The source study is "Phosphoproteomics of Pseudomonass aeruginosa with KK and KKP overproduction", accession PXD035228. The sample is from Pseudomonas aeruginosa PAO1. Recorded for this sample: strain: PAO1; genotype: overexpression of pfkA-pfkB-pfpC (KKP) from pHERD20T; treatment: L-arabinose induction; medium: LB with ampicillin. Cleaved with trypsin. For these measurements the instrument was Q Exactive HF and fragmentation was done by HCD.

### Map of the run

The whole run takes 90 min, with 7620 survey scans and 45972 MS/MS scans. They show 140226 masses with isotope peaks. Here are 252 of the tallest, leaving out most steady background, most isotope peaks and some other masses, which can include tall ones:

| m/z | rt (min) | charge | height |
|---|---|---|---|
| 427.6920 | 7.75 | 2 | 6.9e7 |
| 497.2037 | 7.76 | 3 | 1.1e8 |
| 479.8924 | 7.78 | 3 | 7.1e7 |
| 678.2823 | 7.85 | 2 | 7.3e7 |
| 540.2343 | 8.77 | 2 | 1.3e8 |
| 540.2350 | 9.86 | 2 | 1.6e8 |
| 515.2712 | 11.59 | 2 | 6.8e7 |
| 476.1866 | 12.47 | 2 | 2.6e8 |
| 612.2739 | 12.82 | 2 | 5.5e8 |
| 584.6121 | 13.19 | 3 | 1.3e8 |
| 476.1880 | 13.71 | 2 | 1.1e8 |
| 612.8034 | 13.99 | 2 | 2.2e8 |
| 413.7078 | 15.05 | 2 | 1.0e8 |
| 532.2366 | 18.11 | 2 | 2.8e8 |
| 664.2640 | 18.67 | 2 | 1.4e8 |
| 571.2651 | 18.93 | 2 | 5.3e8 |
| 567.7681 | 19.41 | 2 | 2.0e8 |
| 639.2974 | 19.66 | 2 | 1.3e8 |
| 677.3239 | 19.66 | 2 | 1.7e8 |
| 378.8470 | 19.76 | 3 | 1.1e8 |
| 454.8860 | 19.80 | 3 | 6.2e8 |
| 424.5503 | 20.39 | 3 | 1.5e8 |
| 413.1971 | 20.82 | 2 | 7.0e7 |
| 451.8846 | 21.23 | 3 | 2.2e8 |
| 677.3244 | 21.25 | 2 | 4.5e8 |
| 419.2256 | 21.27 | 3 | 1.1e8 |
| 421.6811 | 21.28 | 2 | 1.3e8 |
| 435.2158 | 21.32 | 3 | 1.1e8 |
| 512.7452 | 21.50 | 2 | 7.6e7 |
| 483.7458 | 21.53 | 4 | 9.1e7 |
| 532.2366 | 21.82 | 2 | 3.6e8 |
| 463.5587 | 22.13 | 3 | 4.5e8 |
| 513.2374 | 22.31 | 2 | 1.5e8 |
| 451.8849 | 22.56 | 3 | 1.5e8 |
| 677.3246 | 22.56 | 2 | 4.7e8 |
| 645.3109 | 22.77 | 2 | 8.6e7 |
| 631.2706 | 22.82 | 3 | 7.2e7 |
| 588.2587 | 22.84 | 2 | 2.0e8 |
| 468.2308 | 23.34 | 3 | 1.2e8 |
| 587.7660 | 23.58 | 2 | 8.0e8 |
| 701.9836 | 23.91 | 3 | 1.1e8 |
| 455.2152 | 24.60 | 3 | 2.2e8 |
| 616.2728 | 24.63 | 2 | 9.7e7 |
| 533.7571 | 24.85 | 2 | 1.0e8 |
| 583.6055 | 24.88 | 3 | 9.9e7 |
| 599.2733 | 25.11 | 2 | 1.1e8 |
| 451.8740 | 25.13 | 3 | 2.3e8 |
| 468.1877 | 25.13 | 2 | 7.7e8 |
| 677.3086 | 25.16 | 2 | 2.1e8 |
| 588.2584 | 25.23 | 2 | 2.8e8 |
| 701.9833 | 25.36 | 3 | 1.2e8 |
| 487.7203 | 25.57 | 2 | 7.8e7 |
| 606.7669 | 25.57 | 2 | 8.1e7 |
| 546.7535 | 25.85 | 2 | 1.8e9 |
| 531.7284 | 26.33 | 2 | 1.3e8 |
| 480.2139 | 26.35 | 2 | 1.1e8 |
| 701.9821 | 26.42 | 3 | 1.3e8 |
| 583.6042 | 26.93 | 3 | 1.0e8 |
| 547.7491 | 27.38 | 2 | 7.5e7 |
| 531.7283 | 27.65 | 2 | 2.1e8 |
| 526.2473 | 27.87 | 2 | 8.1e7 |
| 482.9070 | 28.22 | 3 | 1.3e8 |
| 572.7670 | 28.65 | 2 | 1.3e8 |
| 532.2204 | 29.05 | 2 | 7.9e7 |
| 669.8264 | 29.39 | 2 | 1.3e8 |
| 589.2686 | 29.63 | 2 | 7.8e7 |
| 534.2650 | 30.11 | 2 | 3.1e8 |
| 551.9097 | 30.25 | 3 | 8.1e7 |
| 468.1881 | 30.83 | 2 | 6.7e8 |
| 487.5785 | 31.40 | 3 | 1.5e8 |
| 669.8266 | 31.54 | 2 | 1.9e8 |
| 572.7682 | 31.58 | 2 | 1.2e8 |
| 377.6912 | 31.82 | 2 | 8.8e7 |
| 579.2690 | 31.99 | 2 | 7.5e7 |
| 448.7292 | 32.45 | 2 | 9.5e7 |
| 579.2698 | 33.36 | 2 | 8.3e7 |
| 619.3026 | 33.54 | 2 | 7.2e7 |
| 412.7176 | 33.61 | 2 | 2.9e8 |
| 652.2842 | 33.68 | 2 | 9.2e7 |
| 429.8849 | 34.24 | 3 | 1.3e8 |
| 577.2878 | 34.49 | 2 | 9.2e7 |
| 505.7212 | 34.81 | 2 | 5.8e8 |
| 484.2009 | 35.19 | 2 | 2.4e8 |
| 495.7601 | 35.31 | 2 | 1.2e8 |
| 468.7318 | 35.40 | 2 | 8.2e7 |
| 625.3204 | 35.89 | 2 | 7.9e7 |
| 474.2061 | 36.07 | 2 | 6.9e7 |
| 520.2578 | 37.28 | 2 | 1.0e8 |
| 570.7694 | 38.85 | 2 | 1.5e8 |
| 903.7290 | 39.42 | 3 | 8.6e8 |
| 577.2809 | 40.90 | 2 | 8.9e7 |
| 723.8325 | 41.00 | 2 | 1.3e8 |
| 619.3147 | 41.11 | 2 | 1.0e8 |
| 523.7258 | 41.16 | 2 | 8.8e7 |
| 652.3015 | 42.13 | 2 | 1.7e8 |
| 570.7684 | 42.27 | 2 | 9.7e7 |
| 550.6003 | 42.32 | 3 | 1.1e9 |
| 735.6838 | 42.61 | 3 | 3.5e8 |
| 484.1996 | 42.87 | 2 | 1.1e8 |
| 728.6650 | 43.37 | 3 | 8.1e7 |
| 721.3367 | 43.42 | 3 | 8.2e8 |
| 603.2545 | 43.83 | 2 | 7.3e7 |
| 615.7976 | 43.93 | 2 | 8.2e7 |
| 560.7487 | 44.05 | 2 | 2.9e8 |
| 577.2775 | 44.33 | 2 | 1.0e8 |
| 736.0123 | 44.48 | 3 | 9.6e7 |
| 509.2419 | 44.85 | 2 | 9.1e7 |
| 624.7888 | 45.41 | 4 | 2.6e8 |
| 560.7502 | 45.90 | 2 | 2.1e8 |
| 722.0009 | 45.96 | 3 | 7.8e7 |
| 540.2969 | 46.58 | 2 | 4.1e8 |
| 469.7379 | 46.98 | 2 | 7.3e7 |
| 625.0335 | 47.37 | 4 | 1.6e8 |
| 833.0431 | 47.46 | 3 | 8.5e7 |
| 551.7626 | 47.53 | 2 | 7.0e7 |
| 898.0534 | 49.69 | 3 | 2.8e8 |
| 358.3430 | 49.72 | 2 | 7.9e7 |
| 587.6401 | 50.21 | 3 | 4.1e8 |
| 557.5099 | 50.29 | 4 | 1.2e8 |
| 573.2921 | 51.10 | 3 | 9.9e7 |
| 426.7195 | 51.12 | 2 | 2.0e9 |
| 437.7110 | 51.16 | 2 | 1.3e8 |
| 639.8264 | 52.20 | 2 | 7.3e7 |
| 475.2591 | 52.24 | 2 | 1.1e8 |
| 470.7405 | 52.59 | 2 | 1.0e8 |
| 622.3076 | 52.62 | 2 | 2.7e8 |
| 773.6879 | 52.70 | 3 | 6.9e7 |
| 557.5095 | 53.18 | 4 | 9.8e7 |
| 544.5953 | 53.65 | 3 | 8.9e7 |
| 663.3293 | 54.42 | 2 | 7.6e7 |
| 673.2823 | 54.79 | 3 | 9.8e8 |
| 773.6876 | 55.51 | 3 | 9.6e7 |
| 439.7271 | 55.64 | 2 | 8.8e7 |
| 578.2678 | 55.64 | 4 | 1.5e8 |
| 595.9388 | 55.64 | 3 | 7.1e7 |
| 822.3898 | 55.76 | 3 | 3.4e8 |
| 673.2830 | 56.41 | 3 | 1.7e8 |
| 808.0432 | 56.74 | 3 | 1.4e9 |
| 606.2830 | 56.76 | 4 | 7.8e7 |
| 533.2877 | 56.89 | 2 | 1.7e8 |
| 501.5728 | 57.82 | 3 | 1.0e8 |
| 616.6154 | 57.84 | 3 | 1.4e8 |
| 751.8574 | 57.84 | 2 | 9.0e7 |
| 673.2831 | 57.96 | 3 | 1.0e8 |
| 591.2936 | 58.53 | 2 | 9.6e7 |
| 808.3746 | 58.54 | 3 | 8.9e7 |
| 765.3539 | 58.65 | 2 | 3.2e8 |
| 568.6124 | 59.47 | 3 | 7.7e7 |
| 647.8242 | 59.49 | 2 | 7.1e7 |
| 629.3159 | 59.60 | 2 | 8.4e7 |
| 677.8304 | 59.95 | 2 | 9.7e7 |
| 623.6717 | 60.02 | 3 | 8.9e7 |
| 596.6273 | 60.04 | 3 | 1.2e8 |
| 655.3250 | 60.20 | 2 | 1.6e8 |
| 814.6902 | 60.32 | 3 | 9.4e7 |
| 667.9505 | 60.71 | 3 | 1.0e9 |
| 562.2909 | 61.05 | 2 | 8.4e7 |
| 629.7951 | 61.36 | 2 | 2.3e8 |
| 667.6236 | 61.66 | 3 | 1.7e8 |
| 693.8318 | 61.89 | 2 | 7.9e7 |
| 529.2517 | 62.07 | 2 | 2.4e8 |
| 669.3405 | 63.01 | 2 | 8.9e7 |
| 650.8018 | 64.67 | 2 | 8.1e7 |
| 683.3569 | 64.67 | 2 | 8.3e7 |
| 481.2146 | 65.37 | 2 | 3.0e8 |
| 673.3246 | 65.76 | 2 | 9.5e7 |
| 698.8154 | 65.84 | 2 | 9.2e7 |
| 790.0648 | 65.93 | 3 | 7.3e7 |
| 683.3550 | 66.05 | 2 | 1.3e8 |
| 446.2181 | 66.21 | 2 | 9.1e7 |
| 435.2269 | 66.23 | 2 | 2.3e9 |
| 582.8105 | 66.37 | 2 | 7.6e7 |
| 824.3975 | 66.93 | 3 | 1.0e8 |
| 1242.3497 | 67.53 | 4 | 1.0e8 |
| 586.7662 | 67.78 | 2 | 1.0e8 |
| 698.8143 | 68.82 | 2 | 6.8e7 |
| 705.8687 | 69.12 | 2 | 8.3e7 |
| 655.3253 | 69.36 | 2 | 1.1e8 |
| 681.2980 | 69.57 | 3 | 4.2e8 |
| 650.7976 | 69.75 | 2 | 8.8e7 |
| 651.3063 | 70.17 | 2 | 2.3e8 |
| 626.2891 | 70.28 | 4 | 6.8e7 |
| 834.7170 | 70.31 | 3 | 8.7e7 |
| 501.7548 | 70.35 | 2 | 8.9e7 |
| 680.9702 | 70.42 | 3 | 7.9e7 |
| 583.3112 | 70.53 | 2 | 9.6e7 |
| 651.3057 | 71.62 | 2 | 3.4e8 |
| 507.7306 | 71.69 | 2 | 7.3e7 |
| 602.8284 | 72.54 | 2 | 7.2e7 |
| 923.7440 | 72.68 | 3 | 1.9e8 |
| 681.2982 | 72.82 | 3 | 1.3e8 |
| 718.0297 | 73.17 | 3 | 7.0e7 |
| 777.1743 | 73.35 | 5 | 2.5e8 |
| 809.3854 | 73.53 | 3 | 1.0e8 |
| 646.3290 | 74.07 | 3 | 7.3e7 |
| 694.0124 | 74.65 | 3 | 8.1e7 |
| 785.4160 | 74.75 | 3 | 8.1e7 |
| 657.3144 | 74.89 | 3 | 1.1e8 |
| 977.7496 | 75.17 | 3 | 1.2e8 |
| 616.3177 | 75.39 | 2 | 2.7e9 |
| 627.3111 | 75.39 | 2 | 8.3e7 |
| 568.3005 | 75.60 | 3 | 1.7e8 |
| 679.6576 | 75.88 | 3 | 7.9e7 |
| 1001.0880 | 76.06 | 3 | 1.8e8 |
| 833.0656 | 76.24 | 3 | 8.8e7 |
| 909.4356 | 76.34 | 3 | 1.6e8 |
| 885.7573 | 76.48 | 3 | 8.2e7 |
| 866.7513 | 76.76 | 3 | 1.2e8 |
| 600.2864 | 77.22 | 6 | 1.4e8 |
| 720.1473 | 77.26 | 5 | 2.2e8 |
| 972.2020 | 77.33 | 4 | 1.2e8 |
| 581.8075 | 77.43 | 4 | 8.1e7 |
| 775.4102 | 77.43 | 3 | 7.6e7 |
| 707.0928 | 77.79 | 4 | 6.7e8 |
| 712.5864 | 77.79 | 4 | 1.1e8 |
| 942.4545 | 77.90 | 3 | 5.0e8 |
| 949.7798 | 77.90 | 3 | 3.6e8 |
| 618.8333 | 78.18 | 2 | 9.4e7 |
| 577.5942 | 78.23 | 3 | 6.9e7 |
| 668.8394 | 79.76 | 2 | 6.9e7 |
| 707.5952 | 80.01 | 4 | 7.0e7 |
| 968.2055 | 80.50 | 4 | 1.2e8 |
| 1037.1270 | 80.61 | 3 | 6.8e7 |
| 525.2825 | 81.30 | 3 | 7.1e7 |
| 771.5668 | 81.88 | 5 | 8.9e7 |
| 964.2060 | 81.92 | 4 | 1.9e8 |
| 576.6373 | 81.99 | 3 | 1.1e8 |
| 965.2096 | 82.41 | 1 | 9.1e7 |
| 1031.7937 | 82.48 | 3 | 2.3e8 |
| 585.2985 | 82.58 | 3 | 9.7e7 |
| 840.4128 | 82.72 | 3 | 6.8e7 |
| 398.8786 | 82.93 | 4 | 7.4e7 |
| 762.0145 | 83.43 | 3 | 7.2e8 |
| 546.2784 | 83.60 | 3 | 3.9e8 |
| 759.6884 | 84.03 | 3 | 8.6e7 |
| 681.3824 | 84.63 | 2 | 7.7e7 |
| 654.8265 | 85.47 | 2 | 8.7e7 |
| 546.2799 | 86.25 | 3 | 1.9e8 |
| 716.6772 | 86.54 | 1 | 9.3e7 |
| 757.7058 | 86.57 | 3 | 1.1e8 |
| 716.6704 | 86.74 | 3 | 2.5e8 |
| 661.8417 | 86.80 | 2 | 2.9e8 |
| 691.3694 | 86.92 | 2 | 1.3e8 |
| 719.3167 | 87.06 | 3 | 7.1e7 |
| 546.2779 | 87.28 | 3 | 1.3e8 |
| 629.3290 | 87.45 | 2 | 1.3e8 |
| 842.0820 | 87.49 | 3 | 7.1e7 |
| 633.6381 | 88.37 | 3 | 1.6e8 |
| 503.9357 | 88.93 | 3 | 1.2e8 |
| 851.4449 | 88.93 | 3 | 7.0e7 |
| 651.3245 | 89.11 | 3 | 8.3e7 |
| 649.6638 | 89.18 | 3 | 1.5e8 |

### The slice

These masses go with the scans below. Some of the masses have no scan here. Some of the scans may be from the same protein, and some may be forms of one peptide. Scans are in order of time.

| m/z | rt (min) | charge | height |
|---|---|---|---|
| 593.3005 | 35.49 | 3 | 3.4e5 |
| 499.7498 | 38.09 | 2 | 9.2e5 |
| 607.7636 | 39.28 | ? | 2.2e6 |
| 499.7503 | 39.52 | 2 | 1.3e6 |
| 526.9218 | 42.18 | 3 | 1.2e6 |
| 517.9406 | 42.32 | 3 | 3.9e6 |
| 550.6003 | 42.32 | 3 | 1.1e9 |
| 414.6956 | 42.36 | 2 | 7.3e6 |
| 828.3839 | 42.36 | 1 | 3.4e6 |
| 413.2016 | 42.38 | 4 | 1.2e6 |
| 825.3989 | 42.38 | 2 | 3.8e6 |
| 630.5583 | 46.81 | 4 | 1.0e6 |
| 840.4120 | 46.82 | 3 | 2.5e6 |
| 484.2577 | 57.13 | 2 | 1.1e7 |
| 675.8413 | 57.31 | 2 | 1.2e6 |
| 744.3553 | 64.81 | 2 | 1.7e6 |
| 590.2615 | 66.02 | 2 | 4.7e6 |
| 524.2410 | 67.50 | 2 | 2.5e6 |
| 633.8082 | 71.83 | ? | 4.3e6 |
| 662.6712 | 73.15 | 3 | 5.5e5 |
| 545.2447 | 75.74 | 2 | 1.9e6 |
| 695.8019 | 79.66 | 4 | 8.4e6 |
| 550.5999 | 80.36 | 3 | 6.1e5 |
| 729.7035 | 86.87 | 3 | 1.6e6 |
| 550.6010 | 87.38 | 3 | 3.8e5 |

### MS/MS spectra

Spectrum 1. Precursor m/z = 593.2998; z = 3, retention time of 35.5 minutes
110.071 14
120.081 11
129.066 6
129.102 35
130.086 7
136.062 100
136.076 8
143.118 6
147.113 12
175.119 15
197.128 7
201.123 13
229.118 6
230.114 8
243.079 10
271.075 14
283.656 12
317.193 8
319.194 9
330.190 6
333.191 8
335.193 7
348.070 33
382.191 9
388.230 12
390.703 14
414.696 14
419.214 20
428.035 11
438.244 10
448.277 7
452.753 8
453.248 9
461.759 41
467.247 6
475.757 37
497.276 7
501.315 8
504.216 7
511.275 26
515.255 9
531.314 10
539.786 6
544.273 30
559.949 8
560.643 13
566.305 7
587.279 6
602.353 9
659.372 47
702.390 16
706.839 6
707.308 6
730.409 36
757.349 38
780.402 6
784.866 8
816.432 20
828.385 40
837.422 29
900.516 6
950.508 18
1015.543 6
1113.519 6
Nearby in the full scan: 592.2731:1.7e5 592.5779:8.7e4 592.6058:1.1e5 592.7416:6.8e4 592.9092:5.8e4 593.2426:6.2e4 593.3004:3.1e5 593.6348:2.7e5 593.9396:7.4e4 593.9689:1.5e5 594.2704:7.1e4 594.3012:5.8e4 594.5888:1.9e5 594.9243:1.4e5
Identified fragments:
  110.071 imm(H)
  129.066 AG internal
  129.102 y1-H2O
  130.086 y1-NH3
  147.113 y1
  283.656 b5 2+
  330.190 y7-H3PO4 2+
  333.191 b6 2+
  335.193 y3
  382.191 b7-NH3 2+
  390.703 b7 2+
  414.696 y8 2+
  419.214 b8 2+
  438.244 b4
  448.277 y4
  467.247 b9-NH3 2+
  475.757 b9 2+
  511.275 b10 2+
  531.314 y5-H3PO4
  539.786 b11 2+
  560.643 prec-H3PO4 3+
  566.305 b5
  602.353 y6-H3PO4
  659.372 y7-H3PO4
  730.409 y8-H3PO4
  757.349 y7
  780.402 b7
  828.385 y8
  837.422 b8
  900.516 y10-H3PO4
  950.508 b9
  1015.543 y11-H3PO4
  1113.519 y11
Putative peptide: KATHQVDGLAGAT(+79.97)LTSK, 0.95

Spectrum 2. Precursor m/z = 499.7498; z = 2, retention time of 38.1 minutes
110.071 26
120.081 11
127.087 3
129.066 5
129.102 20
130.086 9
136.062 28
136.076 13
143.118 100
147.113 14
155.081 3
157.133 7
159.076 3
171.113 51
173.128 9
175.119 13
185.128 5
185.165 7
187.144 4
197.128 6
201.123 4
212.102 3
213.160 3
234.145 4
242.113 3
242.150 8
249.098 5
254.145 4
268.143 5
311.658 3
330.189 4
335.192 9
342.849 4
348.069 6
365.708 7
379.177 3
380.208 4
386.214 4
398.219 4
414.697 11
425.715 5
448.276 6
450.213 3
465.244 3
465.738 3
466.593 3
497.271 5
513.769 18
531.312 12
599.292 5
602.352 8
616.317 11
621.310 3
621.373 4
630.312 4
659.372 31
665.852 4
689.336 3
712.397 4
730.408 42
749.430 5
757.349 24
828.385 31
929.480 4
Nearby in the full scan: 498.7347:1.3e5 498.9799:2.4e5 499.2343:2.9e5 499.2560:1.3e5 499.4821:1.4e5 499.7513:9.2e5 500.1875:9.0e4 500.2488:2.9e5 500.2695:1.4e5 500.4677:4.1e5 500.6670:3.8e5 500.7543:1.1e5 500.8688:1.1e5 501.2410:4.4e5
Relative to scan 1, this peptide measures about 779.39 Da lighter. Shared peaks include scan 1's y1, y3, y4, y7, y8 and y8 2+. Moved by the same mass: that scan's b9 to 171.113 (b2 here).
Identified fragments:
  129.066 AG internal
  129.102 y1-H2O
  130.086 y1-NH3
  143.118 a2
  147.113 y1
  157.133 LA-CO internal
  171.113 b2
  185.128 LA internal
  234.145 y2
  242.150 b3
  330.189 y7-H3PO4 2+
  335.192 y3
  365.708 y8-H3PO4 2+
  379.177 y7 2+
  414.697 y8 2+
  448.276 y4
  531.312 y5-H3PO4
  602.352 y6-H3PO4
  659.372 y7-H3PO4
  730.408 y8-H3PO4
  757.349 y7
  828.385 y8
Putative peptide: GLAGAT(+79.97)LTSK, 0.99

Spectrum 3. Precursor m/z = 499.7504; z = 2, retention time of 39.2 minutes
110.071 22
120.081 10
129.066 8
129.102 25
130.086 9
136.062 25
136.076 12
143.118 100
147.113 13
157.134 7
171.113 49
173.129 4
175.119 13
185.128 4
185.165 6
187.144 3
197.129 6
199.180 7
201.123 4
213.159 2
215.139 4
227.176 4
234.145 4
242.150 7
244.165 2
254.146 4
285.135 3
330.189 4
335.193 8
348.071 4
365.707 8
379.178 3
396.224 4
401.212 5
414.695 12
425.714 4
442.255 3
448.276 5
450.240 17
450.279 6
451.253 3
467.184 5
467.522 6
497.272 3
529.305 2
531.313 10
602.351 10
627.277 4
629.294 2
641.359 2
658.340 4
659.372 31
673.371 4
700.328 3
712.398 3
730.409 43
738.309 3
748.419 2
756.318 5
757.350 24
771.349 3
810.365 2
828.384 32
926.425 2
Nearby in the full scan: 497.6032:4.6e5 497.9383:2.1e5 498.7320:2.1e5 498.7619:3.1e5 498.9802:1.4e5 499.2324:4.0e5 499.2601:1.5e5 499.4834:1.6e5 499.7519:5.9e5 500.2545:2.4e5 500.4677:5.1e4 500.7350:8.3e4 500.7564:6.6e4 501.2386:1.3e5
The same precursor as scan 2. Shared peaks include scan 2's y1, y2, y3, y4, y7, y7 2+, y8 and y8 2+.
Identified fragments:
  129.066 AG internal
  129.102 y1-H2O
  130.086 y1-NH3
  143.118 a2
  147.113 y1
  157.134 LA-CO internal
  171.113 b2
  185.128 LA internal
  187.144 LT-CO internal
  197.129 LT-H2O internal
  215.139 LT internal
  234.145 y2
  242.150 b3
  330.189 y7-H3PO4 2+
  335.193 y3
  365.707 y8-H3PO4 2+
  379.178 y7 2+
  414.695 y8 2+
  448.276 y4
  531.313 y5-H3PO4
  602.351 y6-H3PO4
  629.294 y5
  659.372 y7-H3PO4
  700.328 y6
  730.409 y8-H3PO4
  757.350 y7
  828.384 y8
Putative peptide: GLAGAT(+79.97)LTSK, 0.99

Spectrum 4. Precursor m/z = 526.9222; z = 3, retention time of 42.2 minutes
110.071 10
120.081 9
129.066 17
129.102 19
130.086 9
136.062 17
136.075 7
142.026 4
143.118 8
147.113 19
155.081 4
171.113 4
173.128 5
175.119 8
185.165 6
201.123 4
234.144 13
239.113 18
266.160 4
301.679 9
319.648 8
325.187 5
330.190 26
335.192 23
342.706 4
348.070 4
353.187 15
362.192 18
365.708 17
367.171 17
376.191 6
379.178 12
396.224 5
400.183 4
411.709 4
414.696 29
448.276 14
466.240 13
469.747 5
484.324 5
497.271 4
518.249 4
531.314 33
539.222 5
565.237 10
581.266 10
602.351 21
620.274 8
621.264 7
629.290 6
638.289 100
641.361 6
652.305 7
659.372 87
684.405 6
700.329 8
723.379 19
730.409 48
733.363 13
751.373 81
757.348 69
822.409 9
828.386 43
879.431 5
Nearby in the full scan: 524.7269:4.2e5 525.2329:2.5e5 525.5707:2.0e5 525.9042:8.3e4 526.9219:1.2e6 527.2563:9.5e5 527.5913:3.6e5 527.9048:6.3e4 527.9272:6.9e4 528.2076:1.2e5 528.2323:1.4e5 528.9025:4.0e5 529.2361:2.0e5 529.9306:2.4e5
Relative to scan 1, the neutral mass is about 199.13 Da lighter. Shared peaks include scan 1's y1, y3, y4, y7, y8 and y8 2+. Moved by the same mass, divided by the ion's charge: scan 1's b4 to 239.113 (b2 here), b5 to 367.171 (b3 here), b7 to 581.266 (b5 here), b8 to 638.289 (b6 here), b8 2+ to 319.648 (b6 2+ here).
Identified fragments:
  110.071 imm(H)
  129.066 AG internal
  129.102 y1-H2O
  130.086 y1-NH3
  143.118 GL-CO internal
  147.113 y1
  171.113 GL internal
  234.144 y2
  239.113 b2
  266.160 y5-H3PO4 2+
  301.679 y6-H3PO4 2+
  319.648 b6 2+
  330.190 y7-H3PO4 2+
  335.192 y3
  365.708 y8-H3PO4 2+
  367.171 b3
  376.191 b7 2+
  379.178 y7 2+
  400.183 QVDG internal
  411.709 b8 2+
  414.696 y8 2+
  448.276 y4
  466.240 b4
  531.314 y5-H3PO4
  581.266 b5
  602.351 y6-H3PO4
  620.274 b6-H2O
  621.264 b6-NH3
  629.290 y5
  638.289 b6
  659.372 y7-H3PO4
  700.329 y6
  723.379 a7
  730.409 y8-H3PO4
  733.363 b7-H2O
  751.373 b7
  757.348 y7
  822.409 b8
  828.386 y8
  879.431 b9
Putative peptide: THQVDGLAGAT(+79.97)LTSK, 0.99

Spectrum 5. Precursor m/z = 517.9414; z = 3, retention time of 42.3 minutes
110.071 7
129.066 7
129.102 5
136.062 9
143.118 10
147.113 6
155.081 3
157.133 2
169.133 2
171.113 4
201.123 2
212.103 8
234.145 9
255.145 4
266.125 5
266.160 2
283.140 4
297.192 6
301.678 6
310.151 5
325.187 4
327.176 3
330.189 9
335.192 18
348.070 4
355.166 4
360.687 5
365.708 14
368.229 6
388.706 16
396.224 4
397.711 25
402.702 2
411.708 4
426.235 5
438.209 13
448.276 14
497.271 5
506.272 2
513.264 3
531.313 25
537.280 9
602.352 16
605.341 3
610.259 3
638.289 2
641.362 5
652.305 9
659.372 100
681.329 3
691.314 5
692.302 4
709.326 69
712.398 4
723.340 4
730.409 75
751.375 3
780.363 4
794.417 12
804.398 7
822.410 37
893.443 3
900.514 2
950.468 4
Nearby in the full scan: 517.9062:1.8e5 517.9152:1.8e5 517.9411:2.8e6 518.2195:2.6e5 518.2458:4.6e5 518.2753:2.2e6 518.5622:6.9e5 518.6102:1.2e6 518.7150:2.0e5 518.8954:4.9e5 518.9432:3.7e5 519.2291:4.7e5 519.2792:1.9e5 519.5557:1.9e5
Relative to scan 4, this peptide measures about 26.94 Da lighter. Recurring here: scan 4's y1, y2, y3 and y4. Shifted by that mass, divided by the ion's charge: scan 4's y5 to 602.352 (y6 here), y7 to 730.409 (y8 here), y7 2+ to 365.708 (y8 2+ here).
Identified fragments:
  110.071 imm(H)
  129.066 AG internal
  129.102 y1-H2O
  143.118 GL-CO internal
  147.113 y1
  155.081 b2-H2O
  171.113 GL internal
  212.103 GAT(-18.01) internal
  234.145 y2
  266.125 HQ internal
  266.160 y5 2+
  283.140 AGAT(-18.01) internal
  301.678 y6 2+
  310.151 b3
  325.187 GAT(-18.01)L internal
  330.189 y7 2+
  335.192 y3
  355.166 b7 2+
  365.708 y8 2+
  402.702 b8-H2O 2+
  411.708 b8 2+
  438.209 b4
  448.276 y4
  531.313 y5
  537.280 b5
  602.352 y6
  641.362 y7-H2O
  652.305 b6
  659.372 y7
  681.329 a7
  691.314 b7-H2O
  692.302 b7-NH3
  709.326 b7
  712.398 y8-H2O
  730.409 y8
  794.417 a8
  804.398 b8-H2O
  822.410 b8
  893.443 b9
  900.514 y10
  950.468 b10
Putative peptide: ATHQVDGLAGAT(-18.01)LTSK, 0.90

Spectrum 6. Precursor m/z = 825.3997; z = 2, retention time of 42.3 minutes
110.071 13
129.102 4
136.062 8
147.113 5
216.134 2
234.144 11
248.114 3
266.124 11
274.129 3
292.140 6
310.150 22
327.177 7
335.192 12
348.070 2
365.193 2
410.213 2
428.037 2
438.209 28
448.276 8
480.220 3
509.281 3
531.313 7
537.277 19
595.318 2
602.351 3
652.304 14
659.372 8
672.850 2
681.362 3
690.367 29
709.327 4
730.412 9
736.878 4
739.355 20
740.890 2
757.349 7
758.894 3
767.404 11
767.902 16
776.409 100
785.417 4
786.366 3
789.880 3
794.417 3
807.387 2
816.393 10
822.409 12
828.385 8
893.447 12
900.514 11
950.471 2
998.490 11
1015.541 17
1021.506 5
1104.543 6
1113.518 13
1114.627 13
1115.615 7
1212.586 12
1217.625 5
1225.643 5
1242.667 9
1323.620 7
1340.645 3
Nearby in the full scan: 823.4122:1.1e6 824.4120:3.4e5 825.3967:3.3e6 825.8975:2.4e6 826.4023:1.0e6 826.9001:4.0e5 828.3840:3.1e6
Relative to scan 4, the neutral mass is about 71.04 Da heavier. Recurring here: that scan's y1, y2, y3, y4, y7 and y8. Shifted by that mass: that scan's b2 to 310.150 (b3 here), b3 to 438.209 (b4 here), b4 to 537.277 (b5 here), b5 to 652.304 (b6 here), b6 to 709.327 (b7 here).
Identified fragments:
  110.071 imm(H)
  129.102 y1-H2O
  147.113 y1
  216.134 y2-H2O
  234.144 y2
  266.124 HQ internal
  292.140 b3-H2O
  310.150 b3
  335.192 y3
  365.193 HQV internal
  410.213 a4
  438.209 b4
  448.276 y4
  480.220 HQVD internal
  509.281 a5
  531.313 y5-H3PO4
  537.277 b5
  602.351 y6-H3PO4
  652.304 b6
  659.372 y7-H3PO4
  690.367 y14-H3PO4 2+
  709.327 b7
  730.412 y8-H3PO4
  739.355 y14 2+
  740.890 y15-H3PO4 2+
  757.349 y7
  776.409 prec-H3PO4 2+
  789.880 y15 2+
  794.417 a8
  816.393 prec-H2O 2+
  822.409 b8
  828.385 y8
  893.447 b9
  900.514 y10-H3PO4
  950.471 b10
  998.490 y10
  1015.541 y11-H3PO4
  1021.506 b11
  1104.543 b12-H3PO4
  1113.518 y11
  1212.586 y12
  1217.625 b13-H3PO4
  1242.667 y13-H3PO4
  1323.620 y13-NH3
  1340.645 y13
Putative peptide: ATHQVDGLAGAT(+79.97)LTSK, 0.99

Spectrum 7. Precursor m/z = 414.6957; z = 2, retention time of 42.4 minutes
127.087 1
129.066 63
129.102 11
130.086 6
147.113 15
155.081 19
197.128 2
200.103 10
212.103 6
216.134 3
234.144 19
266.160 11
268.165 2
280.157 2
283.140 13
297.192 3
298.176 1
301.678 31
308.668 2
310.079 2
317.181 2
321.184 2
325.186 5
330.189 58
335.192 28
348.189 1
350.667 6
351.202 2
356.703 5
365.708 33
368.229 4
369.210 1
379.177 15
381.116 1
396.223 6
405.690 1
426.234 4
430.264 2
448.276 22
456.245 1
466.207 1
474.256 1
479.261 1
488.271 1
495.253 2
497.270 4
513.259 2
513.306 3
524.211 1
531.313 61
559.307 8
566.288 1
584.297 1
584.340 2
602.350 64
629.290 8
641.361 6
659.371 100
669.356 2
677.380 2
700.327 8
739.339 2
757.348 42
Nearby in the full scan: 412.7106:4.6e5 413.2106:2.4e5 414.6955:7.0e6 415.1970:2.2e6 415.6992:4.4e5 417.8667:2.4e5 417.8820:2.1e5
Against scan 2, this peptide measures about 170.11 Da lighter. The peaks in common include scan 2's y1, y2, y3, y4, y7 and y7 2+.
Identified fragments:
  129.066 b2
  129.102 y1-H2O
  130.086 y1-NH3
  147.113 y1
  200.103 b3
  216.134 y2-H2O
  234.144 y2
  266.160 y5-H3PO4 2+
  283.140 b4-H3PO4
  301.678 y6-H3PO4 2+
  310.079 GAT(+79.97) internal
  317.181 y3-H2O
  330.189 y7-H3PO4 2+
  335.192 y3
  350.667 y6 2+
  365.708 prec-H3PO4 2+
  379.177 y7 2+
  381.116 b4
  396.223 b5-H3PO4
  405.690 prec-H2O 2+
  430.264 y4-H2O
  448.276 y4
  497.270 b6-H3PO4
  531.313 y5-H3PO4
  584.297 b7-H3PO4
  602.350 y6-H3PO4
  629.290 y5
  659.371 y7-H3PO4
  700.327 y6
  739.339 y7-H2O
  757.348 y7
Putative peptide: AGAT(+79.97)LTSK, 0.99

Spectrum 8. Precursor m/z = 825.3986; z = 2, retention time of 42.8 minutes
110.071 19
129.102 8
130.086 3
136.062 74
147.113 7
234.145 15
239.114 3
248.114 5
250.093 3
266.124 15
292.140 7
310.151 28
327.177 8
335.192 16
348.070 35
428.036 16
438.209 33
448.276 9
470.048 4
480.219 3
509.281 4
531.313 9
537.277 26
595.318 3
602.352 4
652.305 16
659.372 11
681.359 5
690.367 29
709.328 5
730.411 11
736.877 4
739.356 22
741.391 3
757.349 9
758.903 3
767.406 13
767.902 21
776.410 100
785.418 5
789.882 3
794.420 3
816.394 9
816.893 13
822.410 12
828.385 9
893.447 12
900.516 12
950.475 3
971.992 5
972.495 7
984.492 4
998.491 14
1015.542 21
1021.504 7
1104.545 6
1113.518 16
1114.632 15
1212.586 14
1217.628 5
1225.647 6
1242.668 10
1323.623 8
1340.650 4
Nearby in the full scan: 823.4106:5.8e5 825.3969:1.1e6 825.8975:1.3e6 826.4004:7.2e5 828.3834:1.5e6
The same precursor as scan 6. Shared peaks include scan 6's y7, y8, y10, y11, y12, y13, y14 2+ and y15 2+.
Identified fragments:
  110.071 imm(H)
  129.102 y1-H2O
  130.086 y1-NH3
  147.113 y1
  234.145 y2
  239.114 TH internal
  266.124 HQ internal
  292.140 b3-H2O
  310.151 b3
  335.192 y3
  438.209 b4
  448.276 y4
  480.219 HQVD internal
  509.281 a5
  531.313 y5-H3PO4
  537.277 b5
  602.352 y6-H3PO4
  652.305 b6
  659.372 y7-H3PO4
  690.367 y14-H3PO4 2+
  709.328 b7
  730.411 y8-H3PO4
  739.356 y14 2+
  757.349 y7
  776.410 prec-H3PO4 2+
  789.882 y15 2+
  794.420 a8
  816.394 prec-H2O 2+
  816.893 prec-NH3 2+
  822.410 b8
  828.385 y8
  893.447 b9
  900.516 y10-H3PO4
  950.475 b10
  998.491 y10
  1015.542 y11-H3PO4
  1021.504 b11
  1104.545 b12-H3PO4
  1113.518 y11
  1212.586 y12
  1217.628 b13-H3PO4
  1242.668 y13-H3PO4
  1323.623 y13-NH3
  1340.650 y13
Putative peptide: ATHQVDGLAGAT(+79.97)LTSK, 0.99

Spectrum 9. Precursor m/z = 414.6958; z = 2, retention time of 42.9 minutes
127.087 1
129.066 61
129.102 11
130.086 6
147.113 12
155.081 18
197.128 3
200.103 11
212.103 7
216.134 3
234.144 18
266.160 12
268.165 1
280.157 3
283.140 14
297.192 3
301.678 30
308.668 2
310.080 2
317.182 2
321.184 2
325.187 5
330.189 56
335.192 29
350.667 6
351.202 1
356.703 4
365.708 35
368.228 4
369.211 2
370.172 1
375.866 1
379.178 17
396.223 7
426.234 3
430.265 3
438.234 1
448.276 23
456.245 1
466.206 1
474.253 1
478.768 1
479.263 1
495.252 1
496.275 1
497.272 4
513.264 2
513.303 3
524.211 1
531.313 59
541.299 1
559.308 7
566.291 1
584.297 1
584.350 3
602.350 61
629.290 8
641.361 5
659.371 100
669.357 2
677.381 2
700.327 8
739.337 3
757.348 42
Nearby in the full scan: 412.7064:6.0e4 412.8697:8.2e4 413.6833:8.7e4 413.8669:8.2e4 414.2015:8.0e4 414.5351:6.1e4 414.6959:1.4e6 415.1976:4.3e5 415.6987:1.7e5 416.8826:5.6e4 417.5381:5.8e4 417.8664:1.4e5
The same precursor as scan 7. The peaks in common include scan 7's y2, y3, y4, y5, y6, y6 2+, y7 and y7 2+.
Identified fragments:
  129.066 b2
  129.102 y1-H2O
  130.086 y1-NH3
  147.113 y1
  200.103 b3
  216.134 y2-H2O
  234.144 y2
  266.160 y5-H3PO4 2+
  283.140 b4-H3PO4
  301.678 y6-H3PO4 2+
  310.080 GAT(+79.97) internal
  317.182 y3-H2O
  330.189 y7-H3PO4 2+
  335.192 y3
  350.667 y6 2+
  365.708 prec-H3PO4 2+
  370.172 y7-H2O 2+
  379.178 y7 2+
  396.223 b5-H3PO4
  430.265 y4-H2O
  448.276 y4
  497.272 b6-H3PO4
  531.313 y5-H3PO4
  584.297 b7-H3PO4
  602.350 y6-H3PO4
  629.290 y5
  659.371 y7-H3PO4
  700.327 y6
  739.337 y7-H2O
  757.348 y7
Putative peptide: AGAT(+79.97)LTSK, 0.99

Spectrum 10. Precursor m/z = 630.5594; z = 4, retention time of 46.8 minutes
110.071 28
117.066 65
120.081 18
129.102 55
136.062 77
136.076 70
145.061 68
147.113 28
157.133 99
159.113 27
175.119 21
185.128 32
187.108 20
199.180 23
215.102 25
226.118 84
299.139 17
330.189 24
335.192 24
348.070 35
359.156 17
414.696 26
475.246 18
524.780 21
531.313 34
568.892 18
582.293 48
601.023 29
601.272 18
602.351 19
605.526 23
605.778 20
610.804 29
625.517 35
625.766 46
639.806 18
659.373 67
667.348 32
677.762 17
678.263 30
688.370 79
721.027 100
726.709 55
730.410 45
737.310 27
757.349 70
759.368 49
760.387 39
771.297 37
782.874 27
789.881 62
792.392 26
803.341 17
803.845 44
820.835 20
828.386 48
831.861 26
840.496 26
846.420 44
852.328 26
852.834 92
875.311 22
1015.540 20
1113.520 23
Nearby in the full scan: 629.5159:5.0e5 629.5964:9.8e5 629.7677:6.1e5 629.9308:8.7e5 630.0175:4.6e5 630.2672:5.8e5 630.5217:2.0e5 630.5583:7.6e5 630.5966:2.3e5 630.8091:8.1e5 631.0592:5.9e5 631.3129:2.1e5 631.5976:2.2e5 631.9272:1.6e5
Relative to scan 1, this peptide measures about 741.33 Da heavier. Recurring here: that scan's y1, y3, y7, y8, y8 2+ and y11. Shifted by that mass, divided by the ion's charge: scan 1's b8 2+ to 789.881 (b16 2+ here), b9 2+ to 846.420 (b17 2+ here).
Identified fragments:
  110.071 imm(H)
  117.066 a2
  129.102 y1-H2O
  145.061 b2
  147.113 y1
  157.133 LA-CO internal
  159.113 SV-CO internal
  185.128 LA internal
  187.108 SV internal
  215.102 VD internal
  226.118 b3-H2O
  330.189 y7-H3PO4 2+
  335.192 y3
  359.156 b4
  414.696 y8 2+
  531.313 y5-H3PO4
  602.351 y6-H3PO4
  659.373 y7-H3PO4
  721.027 y21 3+
  730.410 y8-H3PO4
  757.349 y7
  759.368 y22 3+
  789.881 b16 2+
  792.392 y23 3+
  828.386 y8
  846.420 b17 2+
  1015.540 y11-H3PO4
  1113.520 y11
Putative peptide: GSVDPQSAKATHQVDGLAGAT(+79.97)LTSK, 0.75 / GSVDPQSAKATHQVDGLAGATLTS(+79.97)K, 0.05 / GSVDPQSAKATHQVDGLAGATLT(+79.97)SK, 0.05
The peaks do not settle the modification site.

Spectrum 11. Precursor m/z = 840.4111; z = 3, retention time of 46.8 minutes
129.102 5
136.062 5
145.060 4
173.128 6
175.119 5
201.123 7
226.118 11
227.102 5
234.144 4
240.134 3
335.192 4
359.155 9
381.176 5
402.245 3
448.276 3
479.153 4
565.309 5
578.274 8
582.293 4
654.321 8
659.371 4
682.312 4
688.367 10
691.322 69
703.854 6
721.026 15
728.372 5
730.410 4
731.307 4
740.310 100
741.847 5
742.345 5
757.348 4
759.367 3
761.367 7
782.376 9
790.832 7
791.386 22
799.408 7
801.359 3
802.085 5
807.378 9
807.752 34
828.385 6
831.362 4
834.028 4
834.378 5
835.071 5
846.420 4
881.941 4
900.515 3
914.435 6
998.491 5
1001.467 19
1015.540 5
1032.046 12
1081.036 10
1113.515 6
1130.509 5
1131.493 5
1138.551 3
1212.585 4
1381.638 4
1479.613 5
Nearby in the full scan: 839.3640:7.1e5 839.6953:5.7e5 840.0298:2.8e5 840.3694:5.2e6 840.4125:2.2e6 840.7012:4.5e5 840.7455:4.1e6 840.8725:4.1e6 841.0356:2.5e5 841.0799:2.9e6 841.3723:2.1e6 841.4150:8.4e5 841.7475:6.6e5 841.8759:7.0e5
Against scan 1, this peptide measures about 741.33 Da heavier. Recurring here: that scan's y3, y4, y7, y8 and y11. Shifted by that mass, divided by the ion's charge: scan 1's b5 2+ to 654.321 (b13 2+ here), b6 2+ to 703.854 (b14 2+ here), b7 2+ to 761.367 (b15 2+ here), b9 2+ to 846.420 (b17 2+ here), b10 2+ to 881.941 (b18 2+ here).
Identified fragments:
  129.102 y1-H2O
  145.060 b2
  226.118 b3-H2O
  234.144 y2
  335.192 y3
  359.155 b4
  448.276 y4
  654.321 b13 2+
  659.371 y7-H3PO4
  682.312 y6-H2O
  703.854 b14 2+
  730.410 y8-H3PO4
  757.348 y7
  759.367 y22 3+
  761.367 b15 2+
  807.752 prec-H3PO4 3+
  828.385 y8
  846.420 b17 2+
  881.941 b18 2+
  900.515 y10-H3PO4
  998.491 y10
  1015.540 y11-H3PO4
  1032.046 y21-H3PO4 2+
  1081.036 y21 2+
  1113.515 y11
  1138.551 y22 2+
  1212.585 y12
Putative peptide: GSVDPQSAKATHQVDGLAGAT(+79.97)LTSK, 0.98

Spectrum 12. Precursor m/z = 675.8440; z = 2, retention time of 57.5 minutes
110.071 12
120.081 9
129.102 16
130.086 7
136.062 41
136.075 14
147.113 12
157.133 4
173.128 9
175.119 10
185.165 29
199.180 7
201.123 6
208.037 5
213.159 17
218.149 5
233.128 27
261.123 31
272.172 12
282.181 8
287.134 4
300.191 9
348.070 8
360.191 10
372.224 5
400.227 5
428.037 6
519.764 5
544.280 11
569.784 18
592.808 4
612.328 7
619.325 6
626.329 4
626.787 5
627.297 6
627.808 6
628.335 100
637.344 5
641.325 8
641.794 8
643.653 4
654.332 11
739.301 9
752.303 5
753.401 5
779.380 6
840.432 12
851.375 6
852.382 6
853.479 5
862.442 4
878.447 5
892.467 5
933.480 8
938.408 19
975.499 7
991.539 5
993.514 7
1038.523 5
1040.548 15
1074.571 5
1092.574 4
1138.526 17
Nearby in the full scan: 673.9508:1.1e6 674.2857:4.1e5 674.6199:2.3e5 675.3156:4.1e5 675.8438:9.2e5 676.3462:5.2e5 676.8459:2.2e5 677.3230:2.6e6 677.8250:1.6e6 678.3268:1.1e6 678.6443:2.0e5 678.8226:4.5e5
Identified fragments:
  175.119 y1
  185.165 a2
  213.159 b2
  272.172 y2
  282.181 b3-H2O
  300.191 b3
  400.227 y4
  654.332 y7-H3PO4
  752.303 y7
  753.401 y8-H3PO4
  840.432 y9-H3PO4
  851.375 y8
  852.382 y8 M+1
  853.479 b9-H3PO4
  938.408 y9
  1040.548 y11-H3PO4
  1138.526 y11
Putative peptide: LVSLSVNS(+79.97)AGAPR, 0.99

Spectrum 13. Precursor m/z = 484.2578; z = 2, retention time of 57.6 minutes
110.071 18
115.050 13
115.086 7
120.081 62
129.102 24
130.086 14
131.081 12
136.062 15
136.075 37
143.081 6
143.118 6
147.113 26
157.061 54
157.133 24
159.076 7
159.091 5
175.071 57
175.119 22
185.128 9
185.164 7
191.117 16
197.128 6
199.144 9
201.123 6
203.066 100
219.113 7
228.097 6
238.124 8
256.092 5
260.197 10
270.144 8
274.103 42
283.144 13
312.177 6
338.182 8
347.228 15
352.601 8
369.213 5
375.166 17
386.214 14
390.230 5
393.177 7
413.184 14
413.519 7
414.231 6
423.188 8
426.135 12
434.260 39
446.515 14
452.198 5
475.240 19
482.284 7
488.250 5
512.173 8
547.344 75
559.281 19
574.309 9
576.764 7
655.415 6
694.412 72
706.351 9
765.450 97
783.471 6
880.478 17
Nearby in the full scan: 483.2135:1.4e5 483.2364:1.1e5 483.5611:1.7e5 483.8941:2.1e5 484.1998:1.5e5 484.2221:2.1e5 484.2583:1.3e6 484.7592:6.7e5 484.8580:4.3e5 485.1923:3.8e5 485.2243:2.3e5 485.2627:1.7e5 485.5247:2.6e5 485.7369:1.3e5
Identified fragments:
  120.081 imm(F)
  129.102 y1-H2O
  130.086 y1-NH3
  147.113 y1
  175.071 a2
  191.117 AF-CO internal
  201.123 LS internal
  203.066 b2
  219.113 AF internal
  256.092 b3-H2O
  260.197 y2
  274.103 b3
  347.228 y3
  434.260 y4
  547.344 y5
  694.412 y6
  765.450 y7
  880.478 y8
Putative peptide: SDAFLSSIK, 0.99

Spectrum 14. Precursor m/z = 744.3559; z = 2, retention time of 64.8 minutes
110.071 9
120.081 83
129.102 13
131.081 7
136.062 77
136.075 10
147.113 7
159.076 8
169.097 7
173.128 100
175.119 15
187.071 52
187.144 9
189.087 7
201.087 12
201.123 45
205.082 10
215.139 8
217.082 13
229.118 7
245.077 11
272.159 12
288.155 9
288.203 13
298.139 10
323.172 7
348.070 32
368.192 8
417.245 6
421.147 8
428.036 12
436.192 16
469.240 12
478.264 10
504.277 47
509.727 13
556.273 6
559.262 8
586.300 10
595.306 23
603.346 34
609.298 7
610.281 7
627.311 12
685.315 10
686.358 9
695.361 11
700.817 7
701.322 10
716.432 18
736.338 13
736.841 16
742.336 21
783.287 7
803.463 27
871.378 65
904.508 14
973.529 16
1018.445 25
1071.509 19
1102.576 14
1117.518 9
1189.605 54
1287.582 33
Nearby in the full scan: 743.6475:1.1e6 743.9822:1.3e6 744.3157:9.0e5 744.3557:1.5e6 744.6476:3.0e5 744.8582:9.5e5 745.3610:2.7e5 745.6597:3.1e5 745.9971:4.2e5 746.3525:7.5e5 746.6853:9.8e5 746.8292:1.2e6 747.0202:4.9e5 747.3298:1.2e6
Identified fragments:
  173.128 a2
  175.119 y1
  189.087 TS internal
  201.123 b2
  217.082 SE internal
  288.155 b3
  288.203 y2
  417.245 y3
  504.277 y4
  595.306 y11-H3PO4 2+
  603.346 y5
  685.315 y12-NH3 2+
  695.361 prec-H3PO4 2+
  716.432 y6
  803.463 y7
  904.508 y8
  973.529 y9-H3PO4
  1071.509 y9
  1102.576 y10-H3PO4
  1189.605 y11-H3PO4
  1287.582 y11
Putative peptide: TVSES(+79.97)TSLVSEIR, 0.99

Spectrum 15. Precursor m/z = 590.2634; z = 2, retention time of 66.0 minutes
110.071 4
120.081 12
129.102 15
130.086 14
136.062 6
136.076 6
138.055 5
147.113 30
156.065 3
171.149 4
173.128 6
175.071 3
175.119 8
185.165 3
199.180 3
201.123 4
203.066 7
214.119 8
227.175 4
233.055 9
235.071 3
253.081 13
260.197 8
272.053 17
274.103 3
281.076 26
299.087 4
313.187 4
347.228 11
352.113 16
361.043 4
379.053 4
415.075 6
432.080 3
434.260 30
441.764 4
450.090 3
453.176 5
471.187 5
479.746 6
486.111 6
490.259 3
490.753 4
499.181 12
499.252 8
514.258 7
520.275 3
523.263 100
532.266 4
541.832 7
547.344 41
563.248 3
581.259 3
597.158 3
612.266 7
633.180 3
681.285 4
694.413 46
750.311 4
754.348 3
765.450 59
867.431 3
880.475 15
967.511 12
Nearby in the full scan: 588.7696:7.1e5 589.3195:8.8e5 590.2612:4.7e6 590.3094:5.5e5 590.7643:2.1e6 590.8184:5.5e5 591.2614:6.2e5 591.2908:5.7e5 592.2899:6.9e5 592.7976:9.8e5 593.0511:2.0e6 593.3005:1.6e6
Identified fragments:
  120.081 imm(F)
  129.102 y1-H2O
  130.086 y1-NH3
  147.113 y1
  260.197 y2
  347.228 y3
  434.260 y4
  547.344 y5
  694.413 y6
  765.450 y7
  880.475 y8
Putative peptide: MS(+79.97)DAFLSSIK via the M+1 peak, 0.99

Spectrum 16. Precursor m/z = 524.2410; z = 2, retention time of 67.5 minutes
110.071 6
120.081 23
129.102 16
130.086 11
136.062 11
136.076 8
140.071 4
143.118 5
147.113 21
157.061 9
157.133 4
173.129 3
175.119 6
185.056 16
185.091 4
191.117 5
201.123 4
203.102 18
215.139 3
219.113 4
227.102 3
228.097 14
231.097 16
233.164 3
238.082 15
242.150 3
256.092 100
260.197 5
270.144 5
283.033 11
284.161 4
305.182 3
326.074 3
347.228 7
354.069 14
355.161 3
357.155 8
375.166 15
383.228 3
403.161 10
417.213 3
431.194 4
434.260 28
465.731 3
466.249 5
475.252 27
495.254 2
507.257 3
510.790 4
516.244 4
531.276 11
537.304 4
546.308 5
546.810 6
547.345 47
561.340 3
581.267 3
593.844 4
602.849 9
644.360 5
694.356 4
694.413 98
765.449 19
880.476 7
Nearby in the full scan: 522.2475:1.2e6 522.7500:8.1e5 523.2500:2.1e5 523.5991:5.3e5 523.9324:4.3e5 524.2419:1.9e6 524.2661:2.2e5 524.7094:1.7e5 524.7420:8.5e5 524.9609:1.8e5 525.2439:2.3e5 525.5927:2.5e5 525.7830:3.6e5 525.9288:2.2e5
Compared with scan 13, the neutral mass is about 79.97 Da heavier. Recurring here: that scan's y1, y2, y3, y4, y5, y6, y7 and y8. Moved by the same mass: that scan's b2 to 283.033, b3 to 354.069.
Identified fragments:
  120.081 imm(F)
  129.102 y1-H2O
  130.086 y1-NH3
  147.113 y1
  173.129 LS-CO internal
  185.056 b2-H3PO4
  191.117 AF-CO internal
  201.123 LS internal
  219.113 AF internal
  256.092 b3-H3PO4
  260.197 y2
  283.033 b2
  326.074 a3
  347.228 y3
  354.069 b3
  383.228 y7 2+
  403.161 b4-H3PO4
  434.260 y4
  475.252 prec-H3PO4 2+
  516.244 b5-H3PO4
  547.345 y5
  694.413 y6
  765.449 y7
  880.476 y8
Putative peptide: S(+79.97)DAFLSSIK, 0.99

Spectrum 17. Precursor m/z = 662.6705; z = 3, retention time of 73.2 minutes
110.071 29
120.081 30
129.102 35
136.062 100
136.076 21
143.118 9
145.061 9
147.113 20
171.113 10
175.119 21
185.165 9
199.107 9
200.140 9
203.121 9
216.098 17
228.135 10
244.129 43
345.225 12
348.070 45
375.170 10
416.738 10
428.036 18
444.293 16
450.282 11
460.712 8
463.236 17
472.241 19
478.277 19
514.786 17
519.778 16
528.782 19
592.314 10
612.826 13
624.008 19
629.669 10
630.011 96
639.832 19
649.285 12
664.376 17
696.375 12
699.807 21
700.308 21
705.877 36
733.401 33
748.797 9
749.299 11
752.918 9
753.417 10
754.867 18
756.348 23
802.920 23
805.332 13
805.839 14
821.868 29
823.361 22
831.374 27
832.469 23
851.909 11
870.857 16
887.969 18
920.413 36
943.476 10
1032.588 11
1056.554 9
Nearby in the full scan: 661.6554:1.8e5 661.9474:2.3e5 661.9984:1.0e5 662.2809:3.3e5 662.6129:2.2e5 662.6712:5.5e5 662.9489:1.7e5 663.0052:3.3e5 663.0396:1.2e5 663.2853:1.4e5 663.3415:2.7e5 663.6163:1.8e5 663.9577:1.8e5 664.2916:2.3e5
Identified fragments:
  110.071 imm(H)
  136.076 imm(Y)
  143.118 a2
  171.113 b2
  175.119 y1
  228.135 GIG internal
  345.225 y3
  416.738 y8-H3PO4 2+
  444.293 y4
  450.282 a5
  463.236 b10-H2O 2+
  472.241 b10 2+
  478.277 b5
  519.778 b11-H2O 2+
  528.782 b11 2+
  612.826 b13-H3PO4 2+
  630.011 prec-H3PO4 3+
  664.376 y6
  705.877 y14-H3PO4 2+
  733.401 y7-H3PO4
  754.867 y14 2+
  802.920 y16-H3PO4 2+
  831.374 y7
  832.469 y8-H3PO4
  851.909 y16 2+
  887.969 y18-H3PO4 2+
  943.476 b10
  1032.588 y10-H3PO4
  1056.554 b11
Putative peptide: LGIGHPGHSSLVS(+79.97)GYVLGR, 0.99

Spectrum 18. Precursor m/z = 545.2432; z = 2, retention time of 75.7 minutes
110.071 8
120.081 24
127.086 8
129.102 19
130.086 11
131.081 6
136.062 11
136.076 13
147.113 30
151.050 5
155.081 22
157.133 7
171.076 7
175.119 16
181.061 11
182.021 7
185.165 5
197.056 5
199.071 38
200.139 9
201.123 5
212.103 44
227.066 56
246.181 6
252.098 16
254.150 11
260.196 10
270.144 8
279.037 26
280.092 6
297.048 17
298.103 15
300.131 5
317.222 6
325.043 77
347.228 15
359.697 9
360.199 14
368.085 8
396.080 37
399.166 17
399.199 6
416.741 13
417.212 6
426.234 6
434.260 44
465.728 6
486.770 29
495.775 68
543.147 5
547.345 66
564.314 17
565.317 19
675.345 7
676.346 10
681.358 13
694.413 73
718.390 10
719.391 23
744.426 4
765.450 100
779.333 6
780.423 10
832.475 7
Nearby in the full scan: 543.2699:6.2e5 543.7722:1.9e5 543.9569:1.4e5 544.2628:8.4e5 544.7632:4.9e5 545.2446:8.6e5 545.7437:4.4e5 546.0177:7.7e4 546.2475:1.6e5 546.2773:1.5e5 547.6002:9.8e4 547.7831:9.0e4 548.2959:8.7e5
Relative to scan 16, this peptide measures about 42.00 Da heavier. The peaks in common include that scan's y1, y2, y3, y4, y5, y6 and y7. Shifted by that mass: that scan's b2 to 325.043, b3 to 396.080.
Identified fragments:
  120.081 imm(F)
  129.102 y1-H2O
  130.086 y1-NH3
  147.113 y1
  182.021 a1
  201.123 LS internal
  227.066 b2-H3PO4
  260.196 y2
  297.048 a2
  298.103 b3-H3PO4
  325.043 b2
  347.228 y3
  368.085 a3
  396.080 b3
  434.260 y4
  543.147 b4
  547.345 y5
  694.413 y6
  765.450 y7
Putative peptide: (+42.01)-S(+79.97)DAFLSSIK, 0.99

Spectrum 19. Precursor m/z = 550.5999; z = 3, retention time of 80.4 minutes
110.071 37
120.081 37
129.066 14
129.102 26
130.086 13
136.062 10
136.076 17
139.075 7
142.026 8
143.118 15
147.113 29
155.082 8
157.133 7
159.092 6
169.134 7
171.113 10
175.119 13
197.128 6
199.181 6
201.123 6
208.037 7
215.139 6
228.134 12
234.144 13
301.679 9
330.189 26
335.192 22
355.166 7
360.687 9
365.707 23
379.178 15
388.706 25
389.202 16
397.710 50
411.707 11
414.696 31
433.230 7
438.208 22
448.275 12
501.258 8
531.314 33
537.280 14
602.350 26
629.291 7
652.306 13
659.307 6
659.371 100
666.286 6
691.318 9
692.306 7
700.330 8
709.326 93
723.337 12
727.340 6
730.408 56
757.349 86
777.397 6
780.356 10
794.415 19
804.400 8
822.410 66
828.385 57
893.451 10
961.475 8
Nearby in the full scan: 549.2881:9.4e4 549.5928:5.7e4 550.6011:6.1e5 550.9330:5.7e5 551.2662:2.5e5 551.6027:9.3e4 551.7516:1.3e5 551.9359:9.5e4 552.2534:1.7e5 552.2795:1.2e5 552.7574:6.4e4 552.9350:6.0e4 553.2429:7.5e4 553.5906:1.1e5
The same neutral mass as scan 8, at another charge, but 38 min later. Shared peaks include that scan's b8, b9, y1, y2, y3, y4, y7 and y8.
Identified fragments:
  110.071 imm(H)
  129.066 AG internal
  129.102 y1-H2O
  130.086 y1-NH3
  143.118 GL-CO internal
  147.113 y1
  155.082 b2-H2O
  171.113 GL internal
  197.128 LT-H2O internal
  215.139 LT internal
  228.134 QV internal
  234.144 y2
  301.679 y6-H3PO4 2+
  330.189 y7-H3PO4 2+
  335.192 y3
  355.166 b7 2+
  365.707 y8-H3PO4 2+
  379.178 y7 2+
  411.707 b8 2+
  414.696 y8 2+
  438.208 b4
  448.275 y4
  531.314 y5-H3PO4
  537.280 b5
  602.350 y6-H3PO4
  629.291 y5
  652.306 b6
  659.371 y7-H3PO4
  691.318 b7-H2O
  692.306 b7-NH3
  700.330 y6
  709.326 b7
  730.408 y8-H3PO4
  757.349 y7
  794.415 a8
  804.400 b8-H2O
  822.410 b8
  828.385 y8
  893.451 b9
Putative peptide: ATHQVDGLAGAT(+79.97)LTSK, 0.99

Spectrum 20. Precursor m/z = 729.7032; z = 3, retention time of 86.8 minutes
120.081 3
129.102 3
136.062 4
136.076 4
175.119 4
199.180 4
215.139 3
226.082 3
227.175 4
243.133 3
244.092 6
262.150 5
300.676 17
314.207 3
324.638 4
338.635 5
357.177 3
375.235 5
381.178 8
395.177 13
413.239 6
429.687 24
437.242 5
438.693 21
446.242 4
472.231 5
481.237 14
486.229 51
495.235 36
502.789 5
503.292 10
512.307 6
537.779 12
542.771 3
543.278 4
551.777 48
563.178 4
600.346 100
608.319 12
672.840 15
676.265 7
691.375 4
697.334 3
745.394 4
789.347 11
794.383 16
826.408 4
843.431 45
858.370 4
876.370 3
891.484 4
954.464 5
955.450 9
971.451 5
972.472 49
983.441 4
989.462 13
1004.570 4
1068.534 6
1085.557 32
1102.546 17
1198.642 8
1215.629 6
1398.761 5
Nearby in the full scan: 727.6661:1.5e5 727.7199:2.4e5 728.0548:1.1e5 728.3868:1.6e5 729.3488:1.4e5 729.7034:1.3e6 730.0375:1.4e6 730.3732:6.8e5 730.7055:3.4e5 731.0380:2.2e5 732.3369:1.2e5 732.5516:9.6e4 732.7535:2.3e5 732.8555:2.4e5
Identified fragments:
  175.119 y1
  199.180 II-CO internal
  215.139 LE-CO internal
  226.082 EN-H2O internal
  227.175 II internal
  243.133 LE internal
  244.092 EN internal
  262.150 y2
  300.676 y6 2+
  357.177 LEN internal
  375.235 y3
  429.687 b6-H2O 2+
  438.693 b6 2+
  446.242 b7-H3PO4 2+
  486.229 b7-H2O 2+
  495.235 b7 2+
  502.789 b8-H3PO4 2+
  503.292 y5
  542.771 b8-H2O 2+
  543.278 y10 2+
  551.777 b8 2+
  600.346 y6
  608.319 b9 2+
  672.840 b10 2+
  691.375 b5-H2O
  745.394 b12-H3PO4 2+
  794.383 b12 2+
  826.408 y8-NH3
  843.431 y8
  858.370 b6-H2O
  891.484 b7-H3PO4
  954.464 y9-H2O
  955.450 y9-NH3
  971.451 b7-H2O
  972.472 y9
  989.462 b7
  1004.570 b8-H3PO4
  1068.534 y10-NH3
  1085.557 y10
  1102.546 b8
  1198.642 y11
  1215.629 b9
Putative peptide: (+42.01)-M(+15.99)RHIIS(+79.97)LLLENEPGALSR, 0.95

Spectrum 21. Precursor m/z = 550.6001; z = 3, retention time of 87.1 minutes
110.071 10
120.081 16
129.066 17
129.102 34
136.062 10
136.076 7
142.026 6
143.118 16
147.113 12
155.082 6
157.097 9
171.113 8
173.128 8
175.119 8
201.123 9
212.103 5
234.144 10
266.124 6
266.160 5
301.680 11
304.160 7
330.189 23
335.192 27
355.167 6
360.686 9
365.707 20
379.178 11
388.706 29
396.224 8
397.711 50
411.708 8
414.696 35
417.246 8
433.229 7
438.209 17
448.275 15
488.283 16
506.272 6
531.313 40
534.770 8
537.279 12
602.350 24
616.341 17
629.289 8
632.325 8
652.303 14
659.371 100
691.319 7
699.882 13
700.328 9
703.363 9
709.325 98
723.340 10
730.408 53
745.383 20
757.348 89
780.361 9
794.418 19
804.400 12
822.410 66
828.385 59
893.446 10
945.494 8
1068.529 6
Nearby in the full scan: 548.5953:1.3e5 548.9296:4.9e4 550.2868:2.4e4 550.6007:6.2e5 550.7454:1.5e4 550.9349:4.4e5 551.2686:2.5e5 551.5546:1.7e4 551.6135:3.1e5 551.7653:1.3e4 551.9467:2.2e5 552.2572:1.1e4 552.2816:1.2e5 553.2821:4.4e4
The same precursor as scan 19, but 7 min later. Shared peaks include that scan's y3, y4, y5, y6, y7, y7 2+, y8 and y8 2+.
Identified fragments:
  110.071 imm(H)
  129.066 AG internal
  129.102 y1-H2O
  143.118 GL-CO internal
  147.113 y1
  155.082 b2-H2O
  171.113 GL internal
  234.144 y2
  266.124 HQ internal
  266.160 y5-H3PO4 2+
  301.680 y6-H3PO4 2+
  330.189 y7-H3PO4 2+
  335.192 y3
  355.167 b7 2+
  365.707 y8-H3PO4 2+
  379.178 y7 2+
  411.708 b8 2+
  414.696 y8 2+
  438.209 b4
  448.275 y4
  531.313 y5-H3PO4
  537.279 b5
  602.350 y6-H3PO4
  629.289 y5
  652.303 b6
  659.371 y7-H3PO4
  691.319 b7-H2O
  700.328 y6
  703.363 b15-H3PO4 2+
  709.325 b7
  730.408 y8-H3PO4
  757.348 y7
  794.418 a8
  804.400 b8-H2O
  822.410 b8
  828.385 y8
  893.446 b9
Putative peptide: ATHQVDGLAGAT(+79.97)LTSK, 0.98

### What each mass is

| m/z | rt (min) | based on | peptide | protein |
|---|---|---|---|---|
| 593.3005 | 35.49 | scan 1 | KATHQVDGLAGAT(+79.97)LTSK | nqrC |
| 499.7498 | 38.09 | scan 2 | GLAGAT(+79.97)LTSK | nqrC |
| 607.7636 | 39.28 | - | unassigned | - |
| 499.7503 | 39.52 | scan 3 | GLAGAT(+79.97)LTSK | nqrC |
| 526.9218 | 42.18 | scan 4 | THQVDGLAGAT(+79.97)LTSK | nqrC |
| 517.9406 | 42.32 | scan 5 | ATHQVDGLAGAT(-18.01)LTSK | nqrC |
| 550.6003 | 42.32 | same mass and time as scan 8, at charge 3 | ATHQVDGLAGAT(+79.97)LTSK | nqrC |
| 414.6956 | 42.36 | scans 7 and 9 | AGAT(+79.97)LTSK | nqrC |
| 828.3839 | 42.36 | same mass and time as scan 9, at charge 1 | AGAT(+79.97)LTSK | nqrC |
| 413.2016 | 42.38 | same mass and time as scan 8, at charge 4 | ATHQVDGLAGAT(+79.97)LTSK | nqrC |
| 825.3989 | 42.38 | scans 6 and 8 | ATHQVDGLAGAT(+79.97)LTSK | nqrC |
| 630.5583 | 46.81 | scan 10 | GSVDPQSAKATHQVDGLAGAT(+79.97)LTSK (site uncertain) | nqrC |
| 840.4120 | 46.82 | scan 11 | GSVDPQSAKATHQVDGLAGAT(+79.97)LTSK | nqrC |
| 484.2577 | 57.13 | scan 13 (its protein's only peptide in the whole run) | SDAFLSSIK | Nitroreductase domain-containing protein (Q9I0R1) (rests on one peptide) |
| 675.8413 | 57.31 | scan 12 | LVSLSVNS(+79.97)AGAPR | DUF541 domain-containing protein (Q9HVS6) |
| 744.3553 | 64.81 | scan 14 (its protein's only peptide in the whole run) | TVSES(+79.97)TSLVSEIR | Poly(3-hydroxyalkanoate) granule-associated protein PhaI (Q9HUC2) (rests on one peptide) |
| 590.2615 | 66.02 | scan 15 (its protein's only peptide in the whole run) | MS(+79.97)DAFLSSIK via the M+1 peak | Nitroreductase domain-containing protein (Q9I0R1) (rests on one peptide) |
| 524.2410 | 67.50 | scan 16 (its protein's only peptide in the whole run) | S(+79.97)DAFLSSIK | Nitroreductase domain-containing protein (Q9I0R1) (rests on one peptide) |
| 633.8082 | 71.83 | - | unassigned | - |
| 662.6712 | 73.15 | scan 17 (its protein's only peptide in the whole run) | LGIGHPGHSSLVS(+79.97)GYVLGR | pth (rests on one peptide) |
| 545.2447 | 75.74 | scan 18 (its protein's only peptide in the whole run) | (+42.01)-S(+79.97)DAFLSSIK | Nitroreductase domain-containing protein (Q9I0R1) (rests on one peptide) |
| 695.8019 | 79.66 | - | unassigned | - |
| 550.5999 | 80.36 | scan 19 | ATHQVDGLAGAT(+79.97)LTSK | nqrC |
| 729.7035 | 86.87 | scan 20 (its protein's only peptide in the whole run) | (+42.01)-M(+15.99)RHIIS(+79.97)LLLENEPGALSR | ilvH (rests on one peptide) |
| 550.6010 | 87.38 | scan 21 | ATHQVDGLAGAT(+79.97)LTSK | nqrC |

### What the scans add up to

- Scans 1, 2, 3, 4, 5, 6, 7, 8, 9, 10, 11, 19 and 21: 6 peptides of Na(+)-translocating NADH-quinone reductase subunit C (nqrC, Q9HZK8). These scans cover residues 210-234 of its 261 residues.
- Scans 13, 15, 16 and 18: 2 peptides of Nitroreductase domain-containing protein (PA2575, Q9I0R1). These scans cover residues 1-10 of its 200 residues.